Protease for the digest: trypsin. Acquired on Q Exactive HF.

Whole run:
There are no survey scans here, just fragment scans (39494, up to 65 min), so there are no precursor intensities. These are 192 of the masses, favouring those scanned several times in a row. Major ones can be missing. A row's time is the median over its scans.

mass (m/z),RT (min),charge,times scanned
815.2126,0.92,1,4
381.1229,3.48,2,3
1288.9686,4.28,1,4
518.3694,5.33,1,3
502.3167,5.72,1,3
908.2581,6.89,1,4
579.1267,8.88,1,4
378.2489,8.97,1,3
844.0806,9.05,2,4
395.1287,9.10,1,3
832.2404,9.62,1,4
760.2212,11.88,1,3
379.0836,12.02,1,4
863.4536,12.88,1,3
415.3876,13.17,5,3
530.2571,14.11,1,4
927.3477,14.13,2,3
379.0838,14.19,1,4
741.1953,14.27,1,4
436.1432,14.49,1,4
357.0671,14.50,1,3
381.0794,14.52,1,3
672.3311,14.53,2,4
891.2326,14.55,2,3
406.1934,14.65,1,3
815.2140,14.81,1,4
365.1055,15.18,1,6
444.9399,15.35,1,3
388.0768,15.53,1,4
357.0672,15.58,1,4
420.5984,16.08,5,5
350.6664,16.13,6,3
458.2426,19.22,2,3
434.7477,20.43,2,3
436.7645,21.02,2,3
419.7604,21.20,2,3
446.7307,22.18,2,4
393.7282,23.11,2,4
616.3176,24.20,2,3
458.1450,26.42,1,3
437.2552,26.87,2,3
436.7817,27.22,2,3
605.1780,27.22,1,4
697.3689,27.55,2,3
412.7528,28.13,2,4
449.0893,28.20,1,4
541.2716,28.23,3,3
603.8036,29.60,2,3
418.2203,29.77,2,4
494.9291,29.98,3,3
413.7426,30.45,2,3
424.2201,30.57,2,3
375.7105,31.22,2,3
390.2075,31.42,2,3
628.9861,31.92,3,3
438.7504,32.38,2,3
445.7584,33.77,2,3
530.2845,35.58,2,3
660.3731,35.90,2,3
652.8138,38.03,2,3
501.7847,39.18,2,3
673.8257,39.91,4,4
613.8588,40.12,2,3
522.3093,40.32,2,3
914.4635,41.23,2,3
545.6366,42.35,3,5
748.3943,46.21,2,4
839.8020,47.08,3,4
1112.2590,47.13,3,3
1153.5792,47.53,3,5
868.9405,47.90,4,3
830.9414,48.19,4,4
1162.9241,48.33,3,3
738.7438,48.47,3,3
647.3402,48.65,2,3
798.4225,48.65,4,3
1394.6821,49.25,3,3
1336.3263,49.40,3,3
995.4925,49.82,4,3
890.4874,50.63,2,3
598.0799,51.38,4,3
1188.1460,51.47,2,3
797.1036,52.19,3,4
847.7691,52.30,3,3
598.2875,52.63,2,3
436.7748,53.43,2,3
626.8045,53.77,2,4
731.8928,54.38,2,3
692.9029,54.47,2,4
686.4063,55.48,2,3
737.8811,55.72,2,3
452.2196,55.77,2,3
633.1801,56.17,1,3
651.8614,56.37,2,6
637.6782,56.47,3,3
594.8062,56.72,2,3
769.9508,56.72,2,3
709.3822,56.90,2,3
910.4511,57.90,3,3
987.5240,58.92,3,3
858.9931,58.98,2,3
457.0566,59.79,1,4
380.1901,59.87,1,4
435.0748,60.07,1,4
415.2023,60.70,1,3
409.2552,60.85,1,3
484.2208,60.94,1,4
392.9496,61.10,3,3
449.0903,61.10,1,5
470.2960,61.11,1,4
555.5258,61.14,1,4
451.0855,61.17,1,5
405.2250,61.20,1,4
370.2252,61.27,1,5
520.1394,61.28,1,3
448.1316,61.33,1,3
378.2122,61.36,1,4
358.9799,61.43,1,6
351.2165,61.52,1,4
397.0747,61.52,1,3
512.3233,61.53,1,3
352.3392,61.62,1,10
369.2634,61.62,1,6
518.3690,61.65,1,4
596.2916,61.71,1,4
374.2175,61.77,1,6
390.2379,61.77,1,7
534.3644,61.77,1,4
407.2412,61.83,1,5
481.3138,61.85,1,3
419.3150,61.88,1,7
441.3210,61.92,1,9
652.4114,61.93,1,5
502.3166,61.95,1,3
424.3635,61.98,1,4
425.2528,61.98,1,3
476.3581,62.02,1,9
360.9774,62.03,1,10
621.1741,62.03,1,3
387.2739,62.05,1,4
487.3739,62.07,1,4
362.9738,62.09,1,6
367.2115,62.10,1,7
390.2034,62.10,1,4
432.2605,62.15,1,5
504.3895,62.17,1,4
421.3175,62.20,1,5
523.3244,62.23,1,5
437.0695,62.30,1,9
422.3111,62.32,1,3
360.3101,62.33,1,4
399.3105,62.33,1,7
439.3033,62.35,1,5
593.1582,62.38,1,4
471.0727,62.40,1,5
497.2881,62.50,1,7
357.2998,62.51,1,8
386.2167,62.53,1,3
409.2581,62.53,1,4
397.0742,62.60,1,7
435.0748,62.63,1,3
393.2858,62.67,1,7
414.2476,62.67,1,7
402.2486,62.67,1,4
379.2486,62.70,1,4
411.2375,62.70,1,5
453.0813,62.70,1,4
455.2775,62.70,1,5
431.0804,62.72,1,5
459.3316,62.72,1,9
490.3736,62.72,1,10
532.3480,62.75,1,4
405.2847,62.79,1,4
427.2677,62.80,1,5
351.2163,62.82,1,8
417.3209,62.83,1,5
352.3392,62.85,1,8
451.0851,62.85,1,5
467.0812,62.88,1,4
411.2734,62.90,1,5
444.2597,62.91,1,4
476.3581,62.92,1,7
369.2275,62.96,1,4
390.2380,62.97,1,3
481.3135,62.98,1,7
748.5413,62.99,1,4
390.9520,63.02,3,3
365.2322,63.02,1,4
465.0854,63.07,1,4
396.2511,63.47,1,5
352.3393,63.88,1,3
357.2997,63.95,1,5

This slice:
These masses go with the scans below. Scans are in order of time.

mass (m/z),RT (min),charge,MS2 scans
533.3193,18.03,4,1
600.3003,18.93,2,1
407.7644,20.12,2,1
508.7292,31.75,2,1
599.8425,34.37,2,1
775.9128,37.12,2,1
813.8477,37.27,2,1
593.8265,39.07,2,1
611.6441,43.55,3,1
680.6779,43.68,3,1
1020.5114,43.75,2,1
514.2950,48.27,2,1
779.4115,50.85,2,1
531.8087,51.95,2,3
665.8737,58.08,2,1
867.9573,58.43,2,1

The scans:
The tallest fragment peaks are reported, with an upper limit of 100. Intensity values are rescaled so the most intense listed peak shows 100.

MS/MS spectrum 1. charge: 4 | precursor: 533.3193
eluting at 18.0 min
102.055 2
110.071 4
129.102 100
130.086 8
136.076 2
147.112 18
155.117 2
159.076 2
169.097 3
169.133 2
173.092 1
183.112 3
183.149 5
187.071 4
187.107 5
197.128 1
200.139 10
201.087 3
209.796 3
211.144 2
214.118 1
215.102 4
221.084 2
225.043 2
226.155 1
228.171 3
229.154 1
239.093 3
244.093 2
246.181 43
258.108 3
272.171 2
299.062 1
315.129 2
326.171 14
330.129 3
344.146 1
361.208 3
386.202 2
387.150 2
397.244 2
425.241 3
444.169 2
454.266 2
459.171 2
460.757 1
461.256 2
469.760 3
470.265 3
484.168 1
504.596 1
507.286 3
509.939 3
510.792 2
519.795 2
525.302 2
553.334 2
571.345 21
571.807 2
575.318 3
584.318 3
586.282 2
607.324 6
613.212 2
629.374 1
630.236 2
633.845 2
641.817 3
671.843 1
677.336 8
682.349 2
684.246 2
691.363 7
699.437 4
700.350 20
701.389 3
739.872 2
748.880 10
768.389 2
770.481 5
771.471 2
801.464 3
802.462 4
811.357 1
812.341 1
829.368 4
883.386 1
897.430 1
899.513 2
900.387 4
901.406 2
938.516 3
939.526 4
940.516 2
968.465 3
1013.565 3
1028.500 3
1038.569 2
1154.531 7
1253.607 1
Peptide call: unknown

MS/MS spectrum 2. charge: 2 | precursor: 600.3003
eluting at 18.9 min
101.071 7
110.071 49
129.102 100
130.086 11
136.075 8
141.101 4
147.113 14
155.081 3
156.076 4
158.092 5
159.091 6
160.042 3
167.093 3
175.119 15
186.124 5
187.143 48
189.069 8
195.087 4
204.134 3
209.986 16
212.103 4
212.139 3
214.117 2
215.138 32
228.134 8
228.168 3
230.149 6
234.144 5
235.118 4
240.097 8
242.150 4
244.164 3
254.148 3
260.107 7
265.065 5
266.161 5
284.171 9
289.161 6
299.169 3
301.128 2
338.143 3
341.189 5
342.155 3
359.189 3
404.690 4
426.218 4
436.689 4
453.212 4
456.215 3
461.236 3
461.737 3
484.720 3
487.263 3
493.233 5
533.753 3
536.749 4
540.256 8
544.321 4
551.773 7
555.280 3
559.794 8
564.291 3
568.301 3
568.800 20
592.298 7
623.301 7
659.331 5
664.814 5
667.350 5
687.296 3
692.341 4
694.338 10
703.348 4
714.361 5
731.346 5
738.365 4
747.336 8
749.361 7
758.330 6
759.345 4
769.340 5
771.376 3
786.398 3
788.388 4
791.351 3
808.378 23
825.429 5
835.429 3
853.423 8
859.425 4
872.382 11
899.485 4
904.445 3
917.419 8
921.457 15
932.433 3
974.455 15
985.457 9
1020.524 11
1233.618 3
Peptide call: TLLNAM(ox)NHGGR
Chance of being right: 0.99
Annotated peaks:
110.071 → imm. H
158.092 → y1-NH3
175.119 → y1
187.143 → a2
215.138 → b2
289.161 → y3
299.169 → int LNA
404.690 → y8-CH4SO²⁺
426.218 → y4
436.689 → y8²⁺
461.236 → y9-CH4SO²⁺
461.737 → y9-CH4SO²⁺ iso1
484.720 → y9-NH3²⁺
493.233 → y9²⁺
540.256 → y5
568.301 → p-CH4SO²⁺
623.301 → y6-CH4SO
687.296 → y6
694.338 → y7-CH4SO
758.330 → y7
808.378 → y8-CH4SO
872.382 → y8
921.457 → y9-CH4SO
985.457 → y9

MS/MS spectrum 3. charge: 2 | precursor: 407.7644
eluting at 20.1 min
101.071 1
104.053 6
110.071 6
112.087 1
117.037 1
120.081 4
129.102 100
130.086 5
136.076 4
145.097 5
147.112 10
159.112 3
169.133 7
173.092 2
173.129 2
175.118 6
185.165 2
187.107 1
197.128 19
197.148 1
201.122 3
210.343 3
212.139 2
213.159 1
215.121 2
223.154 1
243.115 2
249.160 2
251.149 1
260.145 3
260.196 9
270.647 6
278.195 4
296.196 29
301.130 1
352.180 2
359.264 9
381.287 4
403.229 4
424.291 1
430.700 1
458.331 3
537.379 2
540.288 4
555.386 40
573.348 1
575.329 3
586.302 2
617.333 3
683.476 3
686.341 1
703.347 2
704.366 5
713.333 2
Peptide call: MKPVVIK
Chance of being right: 0.98
Annotated peaks:
104.053 → imm. M
129.102 → y1-H2O
130.086 → y1-NH3
147.112 → y1
243.115 → b2-NH3
260.145 → b2
260.196 → y2
278.195 → y5²⁺
296.196 → int PVV
359.264 → y3
424.291 → int KPVV
458.331 → y4
555.386 → y5
683.476 → y6

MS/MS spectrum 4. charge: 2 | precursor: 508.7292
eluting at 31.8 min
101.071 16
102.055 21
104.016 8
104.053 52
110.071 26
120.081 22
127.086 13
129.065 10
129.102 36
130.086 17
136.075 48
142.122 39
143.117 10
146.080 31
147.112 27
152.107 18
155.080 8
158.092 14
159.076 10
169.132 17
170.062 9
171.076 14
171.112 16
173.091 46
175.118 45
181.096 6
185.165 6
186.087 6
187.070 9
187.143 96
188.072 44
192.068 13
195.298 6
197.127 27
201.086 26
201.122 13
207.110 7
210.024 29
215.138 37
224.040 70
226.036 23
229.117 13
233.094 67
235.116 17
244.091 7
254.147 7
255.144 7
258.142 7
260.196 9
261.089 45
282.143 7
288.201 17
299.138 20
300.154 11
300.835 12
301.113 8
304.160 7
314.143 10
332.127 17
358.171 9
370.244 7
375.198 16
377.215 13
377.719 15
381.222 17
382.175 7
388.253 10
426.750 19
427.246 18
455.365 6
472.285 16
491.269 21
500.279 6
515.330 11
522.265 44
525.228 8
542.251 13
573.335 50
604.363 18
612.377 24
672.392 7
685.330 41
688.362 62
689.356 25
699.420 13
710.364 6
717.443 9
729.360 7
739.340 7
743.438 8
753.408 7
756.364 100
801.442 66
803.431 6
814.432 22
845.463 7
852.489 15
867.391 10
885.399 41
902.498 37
Peptide call: MEAYFAER
Chance of being right: 0.99
Annotated peaks:
102.055 → imm. E
104.053 → imm. M
120.081 → imm. F
136.075 → imm. Y
158.092 → y1-NH3
175.118 → y1
233.094 → a2
261.089 → b2
304.160 → y2
332.127 → b3
358.171 → y3-NH3
375.198 → y3
382.175 → int AYF
522.265 → y4
685.330 → y5
739.340 → y6-NH3
756.364 → y6
867.391 → y7-H2O
885.399 → y7

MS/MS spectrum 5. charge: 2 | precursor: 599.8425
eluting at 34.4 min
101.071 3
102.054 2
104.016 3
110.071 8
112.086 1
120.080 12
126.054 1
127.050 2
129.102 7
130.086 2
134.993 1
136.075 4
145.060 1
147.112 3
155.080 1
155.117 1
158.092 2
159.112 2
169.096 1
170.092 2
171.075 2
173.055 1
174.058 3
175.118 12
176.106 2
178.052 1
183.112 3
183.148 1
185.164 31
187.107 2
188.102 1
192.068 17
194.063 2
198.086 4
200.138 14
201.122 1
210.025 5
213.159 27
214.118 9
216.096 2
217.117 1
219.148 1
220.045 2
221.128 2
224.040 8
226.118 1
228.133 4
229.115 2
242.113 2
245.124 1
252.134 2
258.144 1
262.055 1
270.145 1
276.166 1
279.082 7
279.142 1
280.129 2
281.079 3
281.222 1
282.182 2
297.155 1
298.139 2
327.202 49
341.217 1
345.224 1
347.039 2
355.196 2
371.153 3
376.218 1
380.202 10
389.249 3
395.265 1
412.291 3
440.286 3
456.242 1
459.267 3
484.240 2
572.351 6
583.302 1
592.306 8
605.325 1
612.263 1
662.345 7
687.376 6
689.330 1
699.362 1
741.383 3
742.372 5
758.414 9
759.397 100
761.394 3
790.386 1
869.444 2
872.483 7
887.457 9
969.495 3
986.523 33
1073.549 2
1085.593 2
Peptide call: IVNLPGSEITR
Chance of being right: 0.99
Annotated peaks:
102.054 → imm. E
112.086 → imm. R-NH3
127.050 → int GS-H2O
145.060 → int GS
155.080 → int PG
158.092 → y1-NH3
175.118 → y1
185.164 → a2
200.138 → int NL-CO
213.159 → b2
214.118 → int VN
228.133 → int NL
242.113 → int PGS
276.166 → y2
327.202 → b3
355.196 → int LPGS
371.153 → int PGSE
380.202 → y7²⁺
389.249 → y3
412.291 → a4
440.286 → b4
484.240 → int PGSEI
605.325 → y5
662.345 → y6
741.383 → y7-H2O
742.372 → y7-NH3
759.397 → y7
872.483 → y8
969.495 → y9-NH3
986.523 → y9
1085.593 → y10

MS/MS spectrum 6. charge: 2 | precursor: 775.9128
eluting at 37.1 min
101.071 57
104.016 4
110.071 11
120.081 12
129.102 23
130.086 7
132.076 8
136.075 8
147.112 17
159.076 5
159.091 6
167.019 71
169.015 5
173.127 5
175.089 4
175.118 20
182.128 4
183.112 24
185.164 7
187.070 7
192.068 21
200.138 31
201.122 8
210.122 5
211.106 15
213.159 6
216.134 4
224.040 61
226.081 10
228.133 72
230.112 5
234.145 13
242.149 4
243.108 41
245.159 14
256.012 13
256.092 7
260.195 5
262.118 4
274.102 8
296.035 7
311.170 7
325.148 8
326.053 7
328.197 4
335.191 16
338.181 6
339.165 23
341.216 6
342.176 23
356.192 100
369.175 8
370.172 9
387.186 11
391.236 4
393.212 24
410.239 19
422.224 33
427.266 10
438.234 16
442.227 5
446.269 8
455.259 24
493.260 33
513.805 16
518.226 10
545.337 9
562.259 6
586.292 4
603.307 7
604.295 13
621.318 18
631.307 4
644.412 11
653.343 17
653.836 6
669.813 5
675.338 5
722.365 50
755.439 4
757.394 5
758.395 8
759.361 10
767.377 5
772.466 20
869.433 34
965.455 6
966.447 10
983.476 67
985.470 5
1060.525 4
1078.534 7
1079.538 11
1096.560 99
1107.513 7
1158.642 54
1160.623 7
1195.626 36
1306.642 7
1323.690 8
Peptide call: LNQVLNFTQASTSK
Chance of being right: 0.99
Annotated peaks:
101.071 → imm. Q
120.081 → imm. F
129.102 → y1-H2O
130.086 → y1-NH3
147.112 → y1
159.076 → int AS
185.164 → int VL-CO
200.138 → a2
210.122 → b2-H2O
211.106 → b2-NH3
213.159 → int VL
216.134 → y2-H2O
228.133 → b2
230.112 → int TQ
234.145 → y2
243.108 → int NQ
262.118 → int NF
328.197 → a3
335.191 → y3
338.181 → b3-H2O
339.165 → b3-NH3
341.216 → int QVL
342.176 → int NQV
356.192 → b3
422.224 → y4
427.266 → a4
438.234 → b4-NH3
455.259 → b4
493.260 → y5
603.307 → y6-H2O
604.295 → y6-NH3
621.318 → y6
653.343 → y12-H2O²⁺
653.836 → y12-NH3²⁺
722.365 → y7
869.433 → y8
966.447 → y9-NH3
983.476 → y9
1079.538 → y10-NH3
1096.560 → y10
1195.626 → y11
1323.690 → y12

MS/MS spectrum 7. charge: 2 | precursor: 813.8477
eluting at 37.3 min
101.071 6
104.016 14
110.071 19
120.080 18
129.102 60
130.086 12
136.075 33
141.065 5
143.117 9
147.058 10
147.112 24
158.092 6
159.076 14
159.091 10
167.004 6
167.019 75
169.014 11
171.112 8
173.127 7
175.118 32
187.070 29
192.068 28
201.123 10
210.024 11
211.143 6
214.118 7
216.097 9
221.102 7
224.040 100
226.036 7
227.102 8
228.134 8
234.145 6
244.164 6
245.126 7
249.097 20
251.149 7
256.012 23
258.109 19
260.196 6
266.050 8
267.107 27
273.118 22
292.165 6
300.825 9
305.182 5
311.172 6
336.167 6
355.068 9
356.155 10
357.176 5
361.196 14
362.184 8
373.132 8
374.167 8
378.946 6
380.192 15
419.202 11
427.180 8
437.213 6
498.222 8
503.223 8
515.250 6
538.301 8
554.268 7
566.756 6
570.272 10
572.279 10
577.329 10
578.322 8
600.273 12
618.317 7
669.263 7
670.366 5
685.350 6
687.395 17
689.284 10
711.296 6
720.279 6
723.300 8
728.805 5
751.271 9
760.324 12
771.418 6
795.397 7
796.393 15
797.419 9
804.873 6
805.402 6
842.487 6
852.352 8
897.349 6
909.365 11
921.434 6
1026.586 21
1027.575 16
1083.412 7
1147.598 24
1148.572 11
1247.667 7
Peptide call: unknown

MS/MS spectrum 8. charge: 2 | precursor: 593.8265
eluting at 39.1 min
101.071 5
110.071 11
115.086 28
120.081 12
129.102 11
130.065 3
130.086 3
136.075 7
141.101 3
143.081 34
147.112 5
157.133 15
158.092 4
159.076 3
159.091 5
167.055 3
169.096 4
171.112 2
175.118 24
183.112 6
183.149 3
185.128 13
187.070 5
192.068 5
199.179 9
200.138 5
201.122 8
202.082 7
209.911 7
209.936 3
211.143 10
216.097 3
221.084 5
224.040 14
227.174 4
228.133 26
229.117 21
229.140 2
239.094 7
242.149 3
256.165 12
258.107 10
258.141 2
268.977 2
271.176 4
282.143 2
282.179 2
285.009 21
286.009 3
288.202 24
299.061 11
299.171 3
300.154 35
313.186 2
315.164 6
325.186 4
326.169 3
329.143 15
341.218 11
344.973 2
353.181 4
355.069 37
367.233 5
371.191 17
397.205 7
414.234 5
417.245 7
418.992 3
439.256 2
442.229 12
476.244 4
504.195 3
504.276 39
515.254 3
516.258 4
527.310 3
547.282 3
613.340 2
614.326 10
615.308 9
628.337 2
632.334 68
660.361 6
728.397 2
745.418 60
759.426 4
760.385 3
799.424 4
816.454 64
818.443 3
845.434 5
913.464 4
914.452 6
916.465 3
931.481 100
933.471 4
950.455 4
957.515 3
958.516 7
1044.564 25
Peptide call: AALDALQSEIR
Chance of being right: 0.99
Annotated peaks:
101.071 → imm. Q
115.086 → a2
143.081 → b2
157.133 → int AL-CO
158.092 → y1-NH3
159.076 → int DA-CO
175.118 → y1
185.128 → int AL
187.070 → int DA
201.122 → int LD-CO
216.097 → int QS
229.117 → int LD
242.149 → int LQ
256.165 → b3
271.176 → y2-NH3
288.202 → y2
300.154 → int ALD
313.186 → int ALQ
353.181 → b4-H2O
371.191 → b4
414.234 → a5
417.245 → y3
442.229 → b5
504.276 → y4
614.326 → y5-H2O
615.308 → y5-NH3
632.334 → y5
728.397 → y6-NH3
745.418 → y6
799.424 → y7-NH3
816.454 → y7
913.464 → y8-H2O
914.452 → y8-NH3
931.481 → y8
1044.564 → y9

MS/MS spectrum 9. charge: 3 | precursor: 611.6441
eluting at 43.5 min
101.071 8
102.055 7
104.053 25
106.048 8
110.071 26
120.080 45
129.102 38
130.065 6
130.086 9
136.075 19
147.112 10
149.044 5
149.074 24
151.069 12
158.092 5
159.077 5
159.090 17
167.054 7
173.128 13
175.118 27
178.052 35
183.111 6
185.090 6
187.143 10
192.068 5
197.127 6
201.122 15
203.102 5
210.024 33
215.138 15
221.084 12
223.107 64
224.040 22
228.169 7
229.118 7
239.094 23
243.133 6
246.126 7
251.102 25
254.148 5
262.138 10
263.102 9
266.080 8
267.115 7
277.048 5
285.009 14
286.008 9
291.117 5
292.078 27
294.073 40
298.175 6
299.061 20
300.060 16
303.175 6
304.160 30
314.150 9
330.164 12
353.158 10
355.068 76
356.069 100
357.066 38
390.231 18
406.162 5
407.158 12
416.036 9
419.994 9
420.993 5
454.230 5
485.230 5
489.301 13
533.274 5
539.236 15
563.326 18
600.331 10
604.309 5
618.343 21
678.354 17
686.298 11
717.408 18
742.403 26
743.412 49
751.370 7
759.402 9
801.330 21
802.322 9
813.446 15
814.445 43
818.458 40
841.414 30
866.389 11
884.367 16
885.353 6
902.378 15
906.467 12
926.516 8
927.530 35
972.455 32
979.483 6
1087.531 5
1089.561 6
Peptide call: HNTWFDTLTVEVKDK
Chance of being right: 0.99
Annotated peaks:
102.055 → imm. E
110.071 → imm. H
120.080 → imm. F
129.102 → y1-H2O
130.086 → y1-NH3
147.112 → y1
159.090 → imm. W
262.138 → y2
353.158 → b3
390.231 → y3
489.301 → y4
539.236 → b4
600.331 → y5-H2O
618.343 → y5
686.298 → b5
717.408 → y6
801.330 → b6
818.458 → y7
884.367 → b7-H2O
885.353 → b7-NH3
902.378 → b7
Likely also present: SYMYDFIQR (2+, m/z 611.78): y1 175.118, b2 251.102, y2 303.175, y4 563.326, y5 678.354, y6 841.414, y7 972.455

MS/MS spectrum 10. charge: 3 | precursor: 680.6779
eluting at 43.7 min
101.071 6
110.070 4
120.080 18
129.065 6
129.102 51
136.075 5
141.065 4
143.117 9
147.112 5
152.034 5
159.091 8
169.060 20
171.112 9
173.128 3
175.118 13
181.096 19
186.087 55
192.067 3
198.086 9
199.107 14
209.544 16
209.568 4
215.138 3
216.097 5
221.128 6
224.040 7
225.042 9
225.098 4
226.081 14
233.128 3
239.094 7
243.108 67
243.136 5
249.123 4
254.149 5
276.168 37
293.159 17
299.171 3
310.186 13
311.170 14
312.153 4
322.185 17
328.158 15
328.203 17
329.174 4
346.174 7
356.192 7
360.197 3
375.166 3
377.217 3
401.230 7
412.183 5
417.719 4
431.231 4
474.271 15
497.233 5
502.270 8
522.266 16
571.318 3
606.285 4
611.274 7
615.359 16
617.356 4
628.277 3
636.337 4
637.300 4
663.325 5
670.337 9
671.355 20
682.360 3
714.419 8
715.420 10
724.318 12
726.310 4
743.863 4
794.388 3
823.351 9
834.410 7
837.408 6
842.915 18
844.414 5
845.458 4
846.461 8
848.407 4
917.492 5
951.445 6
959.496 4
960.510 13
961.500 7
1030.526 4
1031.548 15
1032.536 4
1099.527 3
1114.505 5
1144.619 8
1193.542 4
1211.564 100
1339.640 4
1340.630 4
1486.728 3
Peptide call: GQGIPTFKPYNLSDAEFR
Chance of being right: 0.99
Annotated peaks:
101.071 → imm. Q
120.080 → imm. F
136.075 → imm. Y
143.117 → int GI-CO
169.060 → b2-NH3
171.112 → int GI
175.118 → y1
181.096 → int PT-H2O
186.087 → b2
199.107 → int PT
221.128 → int TF-CO
225.098 → b3-H2O
226.081 → b3-NH3
243.108 → b3
249.123 → int TF
276.168 → int FK
299.171 → int QGI
322.185 → y2
346.174 → int PTF
356.192 → b4
375.166 → int PYN
377.217 → int TFK
474.271 → int PTFK
522.266 → y4
571.318 → int PTFKP
606.285 → y10²⁺
637.300 → y5
670.337 → y11²⁺
724.318 → y6
743.863 → y12²⁺
794.388 → y13²⁺
834.410 → y14-NH3²⁺
837.408 → y7
842.915 → y14²⁺
951.445 → y8
1114.505 → y9
1193.542 → y10-H2O
1211.564 → y10
1339.640 → y11
1486.728 → y12

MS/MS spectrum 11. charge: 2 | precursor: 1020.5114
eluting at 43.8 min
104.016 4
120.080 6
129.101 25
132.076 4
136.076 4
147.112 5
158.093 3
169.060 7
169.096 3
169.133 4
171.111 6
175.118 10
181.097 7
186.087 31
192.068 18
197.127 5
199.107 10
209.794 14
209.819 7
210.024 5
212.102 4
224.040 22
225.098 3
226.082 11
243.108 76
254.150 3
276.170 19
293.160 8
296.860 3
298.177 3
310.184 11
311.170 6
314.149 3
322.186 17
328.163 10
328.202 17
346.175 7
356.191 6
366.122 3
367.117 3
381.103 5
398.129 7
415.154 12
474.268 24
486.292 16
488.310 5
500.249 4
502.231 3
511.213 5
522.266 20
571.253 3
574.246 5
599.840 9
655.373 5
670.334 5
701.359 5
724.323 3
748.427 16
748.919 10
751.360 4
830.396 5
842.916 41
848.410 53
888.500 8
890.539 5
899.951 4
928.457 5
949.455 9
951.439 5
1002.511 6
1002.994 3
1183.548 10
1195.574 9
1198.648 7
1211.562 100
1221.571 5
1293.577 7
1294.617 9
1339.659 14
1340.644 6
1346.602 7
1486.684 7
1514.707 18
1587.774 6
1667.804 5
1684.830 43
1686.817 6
The same neutral mass as scan 10, at another charge and at about the same time. Shared peaks include scan 10's y1, y2, y4, y6, y10, y11, y11²⁺ and y14²⁺.
Peptide call: GQGIPTFKPYNLSDAEFR
Chance of being right: 0.99
Annotated peaks:
120.080 → imm. F
136.076 → imm. Y
158.093 → a2
169.060 → b2-NH3
171.111 → int GI
175.118 → y1
181.097 → int PT-H2O
186.087 → b2
199.107 → int PT
225.098 → b3-H2O
226.082 → b3-NH3
243.108 → b3
276.170 → int FK
322.186 → y2
328.163 → int PTF-H2O
346.175 → int PTF
356.191 → b4
474.268 → int PTFK
522.266 → y4
670.334 → y11²⁺
701.359 → b7
724.323 → y6
751.360 → b14-NH3²⁺
842.916 → y14²⁺
1211.562 → y10
1339.659 → y11
1587.774 → y13
1667.804 → y14-NH3
1684.830 → y14

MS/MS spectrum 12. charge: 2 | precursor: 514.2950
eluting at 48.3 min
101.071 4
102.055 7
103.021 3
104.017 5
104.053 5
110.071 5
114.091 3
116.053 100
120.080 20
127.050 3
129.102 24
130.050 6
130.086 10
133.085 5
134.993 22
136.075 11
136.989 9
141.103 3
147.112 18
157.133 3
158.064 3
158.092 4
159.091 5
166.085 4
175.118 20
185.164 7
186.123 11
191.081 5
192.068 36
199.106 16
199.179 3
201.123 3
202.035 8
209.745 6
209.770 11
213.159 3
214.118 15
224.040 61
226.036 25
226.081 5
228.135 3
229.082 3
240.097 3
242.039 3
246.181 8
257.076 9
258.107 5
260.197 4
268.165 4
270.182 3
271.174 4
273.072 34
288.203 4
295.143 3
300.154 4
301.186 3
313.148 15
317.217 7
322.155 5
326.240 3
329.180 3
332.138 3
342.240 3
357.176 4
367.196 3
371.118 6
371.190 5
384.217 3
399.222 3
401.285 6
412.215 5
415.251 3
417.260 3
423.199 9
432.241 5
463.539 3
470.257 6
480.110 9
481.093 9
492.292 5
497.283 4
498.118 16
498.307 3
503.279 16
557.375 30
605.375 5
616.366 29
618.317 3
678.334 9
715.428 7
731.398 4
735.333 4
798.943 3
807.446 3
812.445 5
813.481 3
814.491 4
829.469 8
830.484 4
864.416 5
Peptide call: (ac)-GVNVLADAVK
Chance of being right: 0.99
Annotated peaks:
129.102 → y1-H2O
130.086 → y1-NH3
147.112 → y1
199.106 → b2
246.181 → y2
295.143 → b3-H2O
313.148 → b3
317.217 → y3
412.215 → b4
432.241 → y4
503.279 → y5
616.366 → y6
715.428 → y7
812.445 → y8-NH3
829.469 → y8
Likely also present: HGLDPSQMALAFVR (3+, m/z 514.60): y1 175.118, b4 423.199, y4 492.292, y5 605.375, b7 735.333, y7 807.446

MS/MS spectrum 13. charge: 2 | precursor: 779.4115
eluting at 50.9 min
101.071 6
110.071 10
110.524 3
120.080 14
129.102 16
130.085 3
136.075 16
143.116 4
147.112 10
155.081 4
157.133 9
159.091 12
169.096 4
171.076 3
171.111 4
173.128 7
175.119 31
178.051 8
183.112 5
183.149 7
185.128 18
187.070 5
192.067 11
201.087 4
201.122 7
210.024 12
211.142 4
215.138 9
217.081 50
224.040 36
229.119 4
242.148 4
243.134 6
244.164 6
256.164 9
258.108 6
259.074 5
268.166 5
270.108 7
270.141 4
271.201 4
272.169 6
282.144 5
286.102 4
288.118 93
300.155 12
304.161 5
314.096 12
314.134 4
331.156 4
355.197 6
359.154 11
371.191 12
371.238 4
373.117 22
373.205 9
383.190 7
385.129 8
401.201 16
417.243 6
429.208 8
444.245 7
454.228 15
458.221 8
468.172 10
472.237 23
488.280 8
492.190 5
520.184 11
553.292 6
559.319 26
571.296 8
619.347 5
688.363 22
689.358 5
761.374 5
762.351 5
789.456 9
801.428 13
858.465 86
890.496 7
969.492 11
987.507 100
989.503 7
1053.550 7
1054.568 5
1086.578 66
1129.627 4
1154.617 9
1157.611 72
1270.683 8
Peptide call: TDALAVEGLEAAIER
Chance of being right: 0.99
Annotated peaks:
143.116 → int AV-CO
157.133 → int AL-CO
171.111 → int AV
175.119 → y1
185.128 → int AL
187.070 → int DA
201.087 → int EA
201.122 → int VE-CO
215.138 → int LE-CO
217.081 → b2
229.119 → int VE
243.134 → int LE
256.164 → int ALA
270.108 → b3-H2O
288.118 → b3
300.155 → int DAL
304.161 → y2
371.191 → int DALA
373.205 → a4
383.190 → b4-H2O
401.201 → b4
417.243 → y3
444.245 → a5
454.228 → b5-H2O
472.237 → b5
488.280 → y4
553.292 → b6-H2O
559.319 → y5
688.363 → y6
858.465 → y8
969.492 → y9-H2O
987.507 → y9
1086.578 → y10
1157.611 → y11
1270.683 → y12

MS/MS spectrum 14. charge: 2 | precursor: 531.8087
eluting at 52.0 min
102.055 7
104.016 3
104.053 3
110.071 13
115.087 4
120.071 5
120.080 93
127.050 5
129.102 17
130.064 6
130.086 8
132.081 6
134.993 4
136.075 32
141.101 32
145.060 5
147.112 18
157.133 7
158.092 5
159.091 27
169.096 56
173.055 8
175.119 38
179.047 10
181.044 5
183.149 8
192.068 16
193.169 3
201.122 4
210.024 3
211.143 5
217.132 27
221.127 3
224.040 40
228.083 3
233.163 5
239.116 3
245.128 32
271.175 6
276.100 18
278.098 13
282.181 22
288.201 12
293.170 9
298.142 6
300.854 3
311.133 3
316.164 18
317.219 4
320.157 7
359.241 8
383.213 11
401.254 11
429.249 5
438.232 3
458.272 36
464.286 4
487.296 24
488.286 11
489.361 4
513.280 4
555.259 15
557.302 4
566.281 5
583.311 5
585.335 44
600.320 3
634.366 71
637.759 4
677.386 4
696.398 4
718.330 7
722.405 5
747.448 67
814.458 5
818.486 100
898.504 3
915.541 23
Peptide call: FPALFQALR
Chance of being right: 0.99
Annotated peaks:
120.080 → imm. F
141.101 → int PA-CO
158.092 → y1-NH3
169.096 → int PA
175.119 → y1
217.132 → a2
245.128 → b2
271.175 → y2-NH3
282.181 → int PAL
288.201 → y2
316.164 → b3
359.241 → y3
401.254 → a4
429.249 → b4
458.272 → y8²⁺
487.296 → y4
557.302 → int PALFQ
634.366 → y5
747.448 → y6
818.486 → y7
898.504 → y8-NH3
915.541 → y8

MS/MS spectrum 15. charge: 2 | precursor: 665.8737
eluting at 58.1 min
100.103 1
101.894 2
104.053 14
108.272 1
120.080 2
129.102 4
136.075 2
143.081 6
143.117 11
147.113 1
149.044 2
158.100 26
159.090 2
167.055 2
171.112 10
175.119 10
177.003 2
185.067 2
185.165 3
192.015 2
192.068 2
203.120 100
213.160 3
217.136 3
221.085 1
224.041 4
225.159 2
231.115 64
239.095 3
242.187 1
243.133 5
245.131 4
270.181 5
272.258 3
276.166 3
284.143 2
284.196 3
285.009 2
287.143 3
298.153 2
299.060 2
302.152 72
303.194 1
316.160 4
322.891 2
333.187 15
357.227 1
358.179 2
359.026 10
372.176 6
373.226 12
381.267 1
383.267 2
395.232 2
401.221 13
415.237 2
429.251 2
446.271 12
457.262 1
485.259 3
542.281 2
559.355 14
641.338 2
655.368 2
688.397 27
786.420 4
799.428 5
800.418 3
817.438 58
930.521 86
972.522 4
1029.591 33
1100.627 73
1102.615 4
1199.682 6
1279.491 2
Peptide call: MVAVIEELLGTR
Chance of being right: 0.99
Annotated peaks:
104.053 → imm. M
143.117 → int VA-CO
171.112 → int VA
175.119 → y1
185.165 → int VI-CO
203.120 → a2
213.160 → int VI
231.115 → b2
243.133 → int IE
270.181 → int VAV
276.166 → y2
284.143 → b3-H2O
284.196 → int AVI
302.152 → b3
316.160 → y3-NH3
333.187 → y3
372.176 → int IEE
373.226 → a4
383.267 → int VAVI
401.221 → b4
446.271 → y4
485.259 → int IEEL
559.355 → y5
688.397 → y6
799.428 → y7-H2O
800.418 → y7-NH3
817.438 → y7
930.521 → y8
1029.591 → y9
1100.627 → y10

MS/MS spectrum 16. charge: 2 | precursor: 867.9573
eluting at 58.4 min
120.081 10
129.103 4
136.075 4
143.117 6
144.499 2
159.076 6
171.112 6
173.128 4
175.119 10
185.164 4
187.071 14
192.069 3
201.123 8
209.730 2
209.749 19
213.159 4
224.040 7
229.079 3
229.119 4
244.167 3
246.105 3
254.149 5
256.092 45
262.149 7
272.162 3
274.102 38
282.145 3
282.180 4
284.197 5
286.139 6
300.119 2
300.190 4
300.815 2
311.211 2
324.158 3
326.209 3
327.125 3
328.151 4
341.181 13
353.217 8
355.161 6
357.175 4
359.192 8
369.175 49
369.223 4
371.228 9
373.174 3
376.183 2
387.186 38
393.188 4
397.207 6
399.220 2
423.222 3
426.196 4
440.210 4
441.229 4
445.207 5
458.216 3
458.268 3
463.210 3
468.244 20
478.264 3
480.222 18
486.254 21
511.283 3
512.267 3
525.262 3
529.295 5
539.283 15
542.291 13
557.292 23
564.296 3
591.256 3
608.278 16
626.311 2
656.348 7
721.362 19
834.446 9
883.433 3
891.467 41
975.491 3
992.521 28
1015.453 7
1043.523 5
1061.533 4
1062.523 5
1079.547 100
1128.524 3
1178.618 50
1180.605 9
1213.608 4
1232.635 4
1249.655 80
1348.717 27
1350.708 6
Peptide call: DASLVAVSTGLLQSMSR
Chance of being right: 0.99
Annotated peaks:
143.117 → int VA-CO
159.076 → a2
171.112 → int VA
173.128 → int SL-CO
175.119 → y1
185.164 → int LV-CO
187.071 → b2
201.123 → int SL
213.159 → int LV
246.105 → a3
254.149 → int ASL-H2O
256.092 → b3-H2O
262.149 → y2
272.162 → int ASL
274.102 → b3
282.180 → int SLV-H2O
284.197 → int LVA
300.190 → int SLV
359.192 → a4
369.175 → b4-H2O
371.228 → int ASLV
387.186 → b4
393.188 → y3
468.244 → b5-H2O
480.222 → y4
486.254 → b5
529.295 → a6
539.283 → b6-H2O
557.292 → b6
591.256 → y5-NH3
608.278 → y5
721.362 → y6
834.446 → y7
891.467 → y8
975.491 → y9-NH3
992.521 → y9
1061.533 → y10-H2O
1062.523 → y10-NH3
1079.547 → y10
1178.618 → y11
1232.635 → y12-NH3
1249.655 → y12
1348.717 → y13

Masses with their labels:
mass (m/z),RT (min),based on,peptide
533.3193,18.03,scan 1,unknown
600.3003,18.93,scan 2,TLLNAM(ox)NHGGR
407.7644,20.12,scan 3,MKPVVIK
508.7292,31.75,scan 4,MEAYFAER
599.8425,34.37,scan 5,IVNLPGSEITR
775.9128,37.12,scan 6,LNQVLNFTQASTSK
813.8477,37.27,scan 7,unknown
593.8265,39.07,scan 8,AALDALQSEIR
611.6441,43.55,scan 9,HNTWFDTLTVEVKDK
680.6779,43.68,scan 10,GQGIPTFKPYNLSDAEFR
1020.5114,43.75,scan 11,GQGIPTFKPYNLSDAEFR
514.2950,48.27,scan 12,(ac)-GVNVLADAVK
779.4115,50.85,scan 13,TDALAVEGLEAAIER
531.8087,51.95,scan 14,FPALFQALR
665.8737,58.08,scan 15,MVAVIEELLGTR
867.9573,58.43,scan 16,DASLVAVSTGLLQSMSR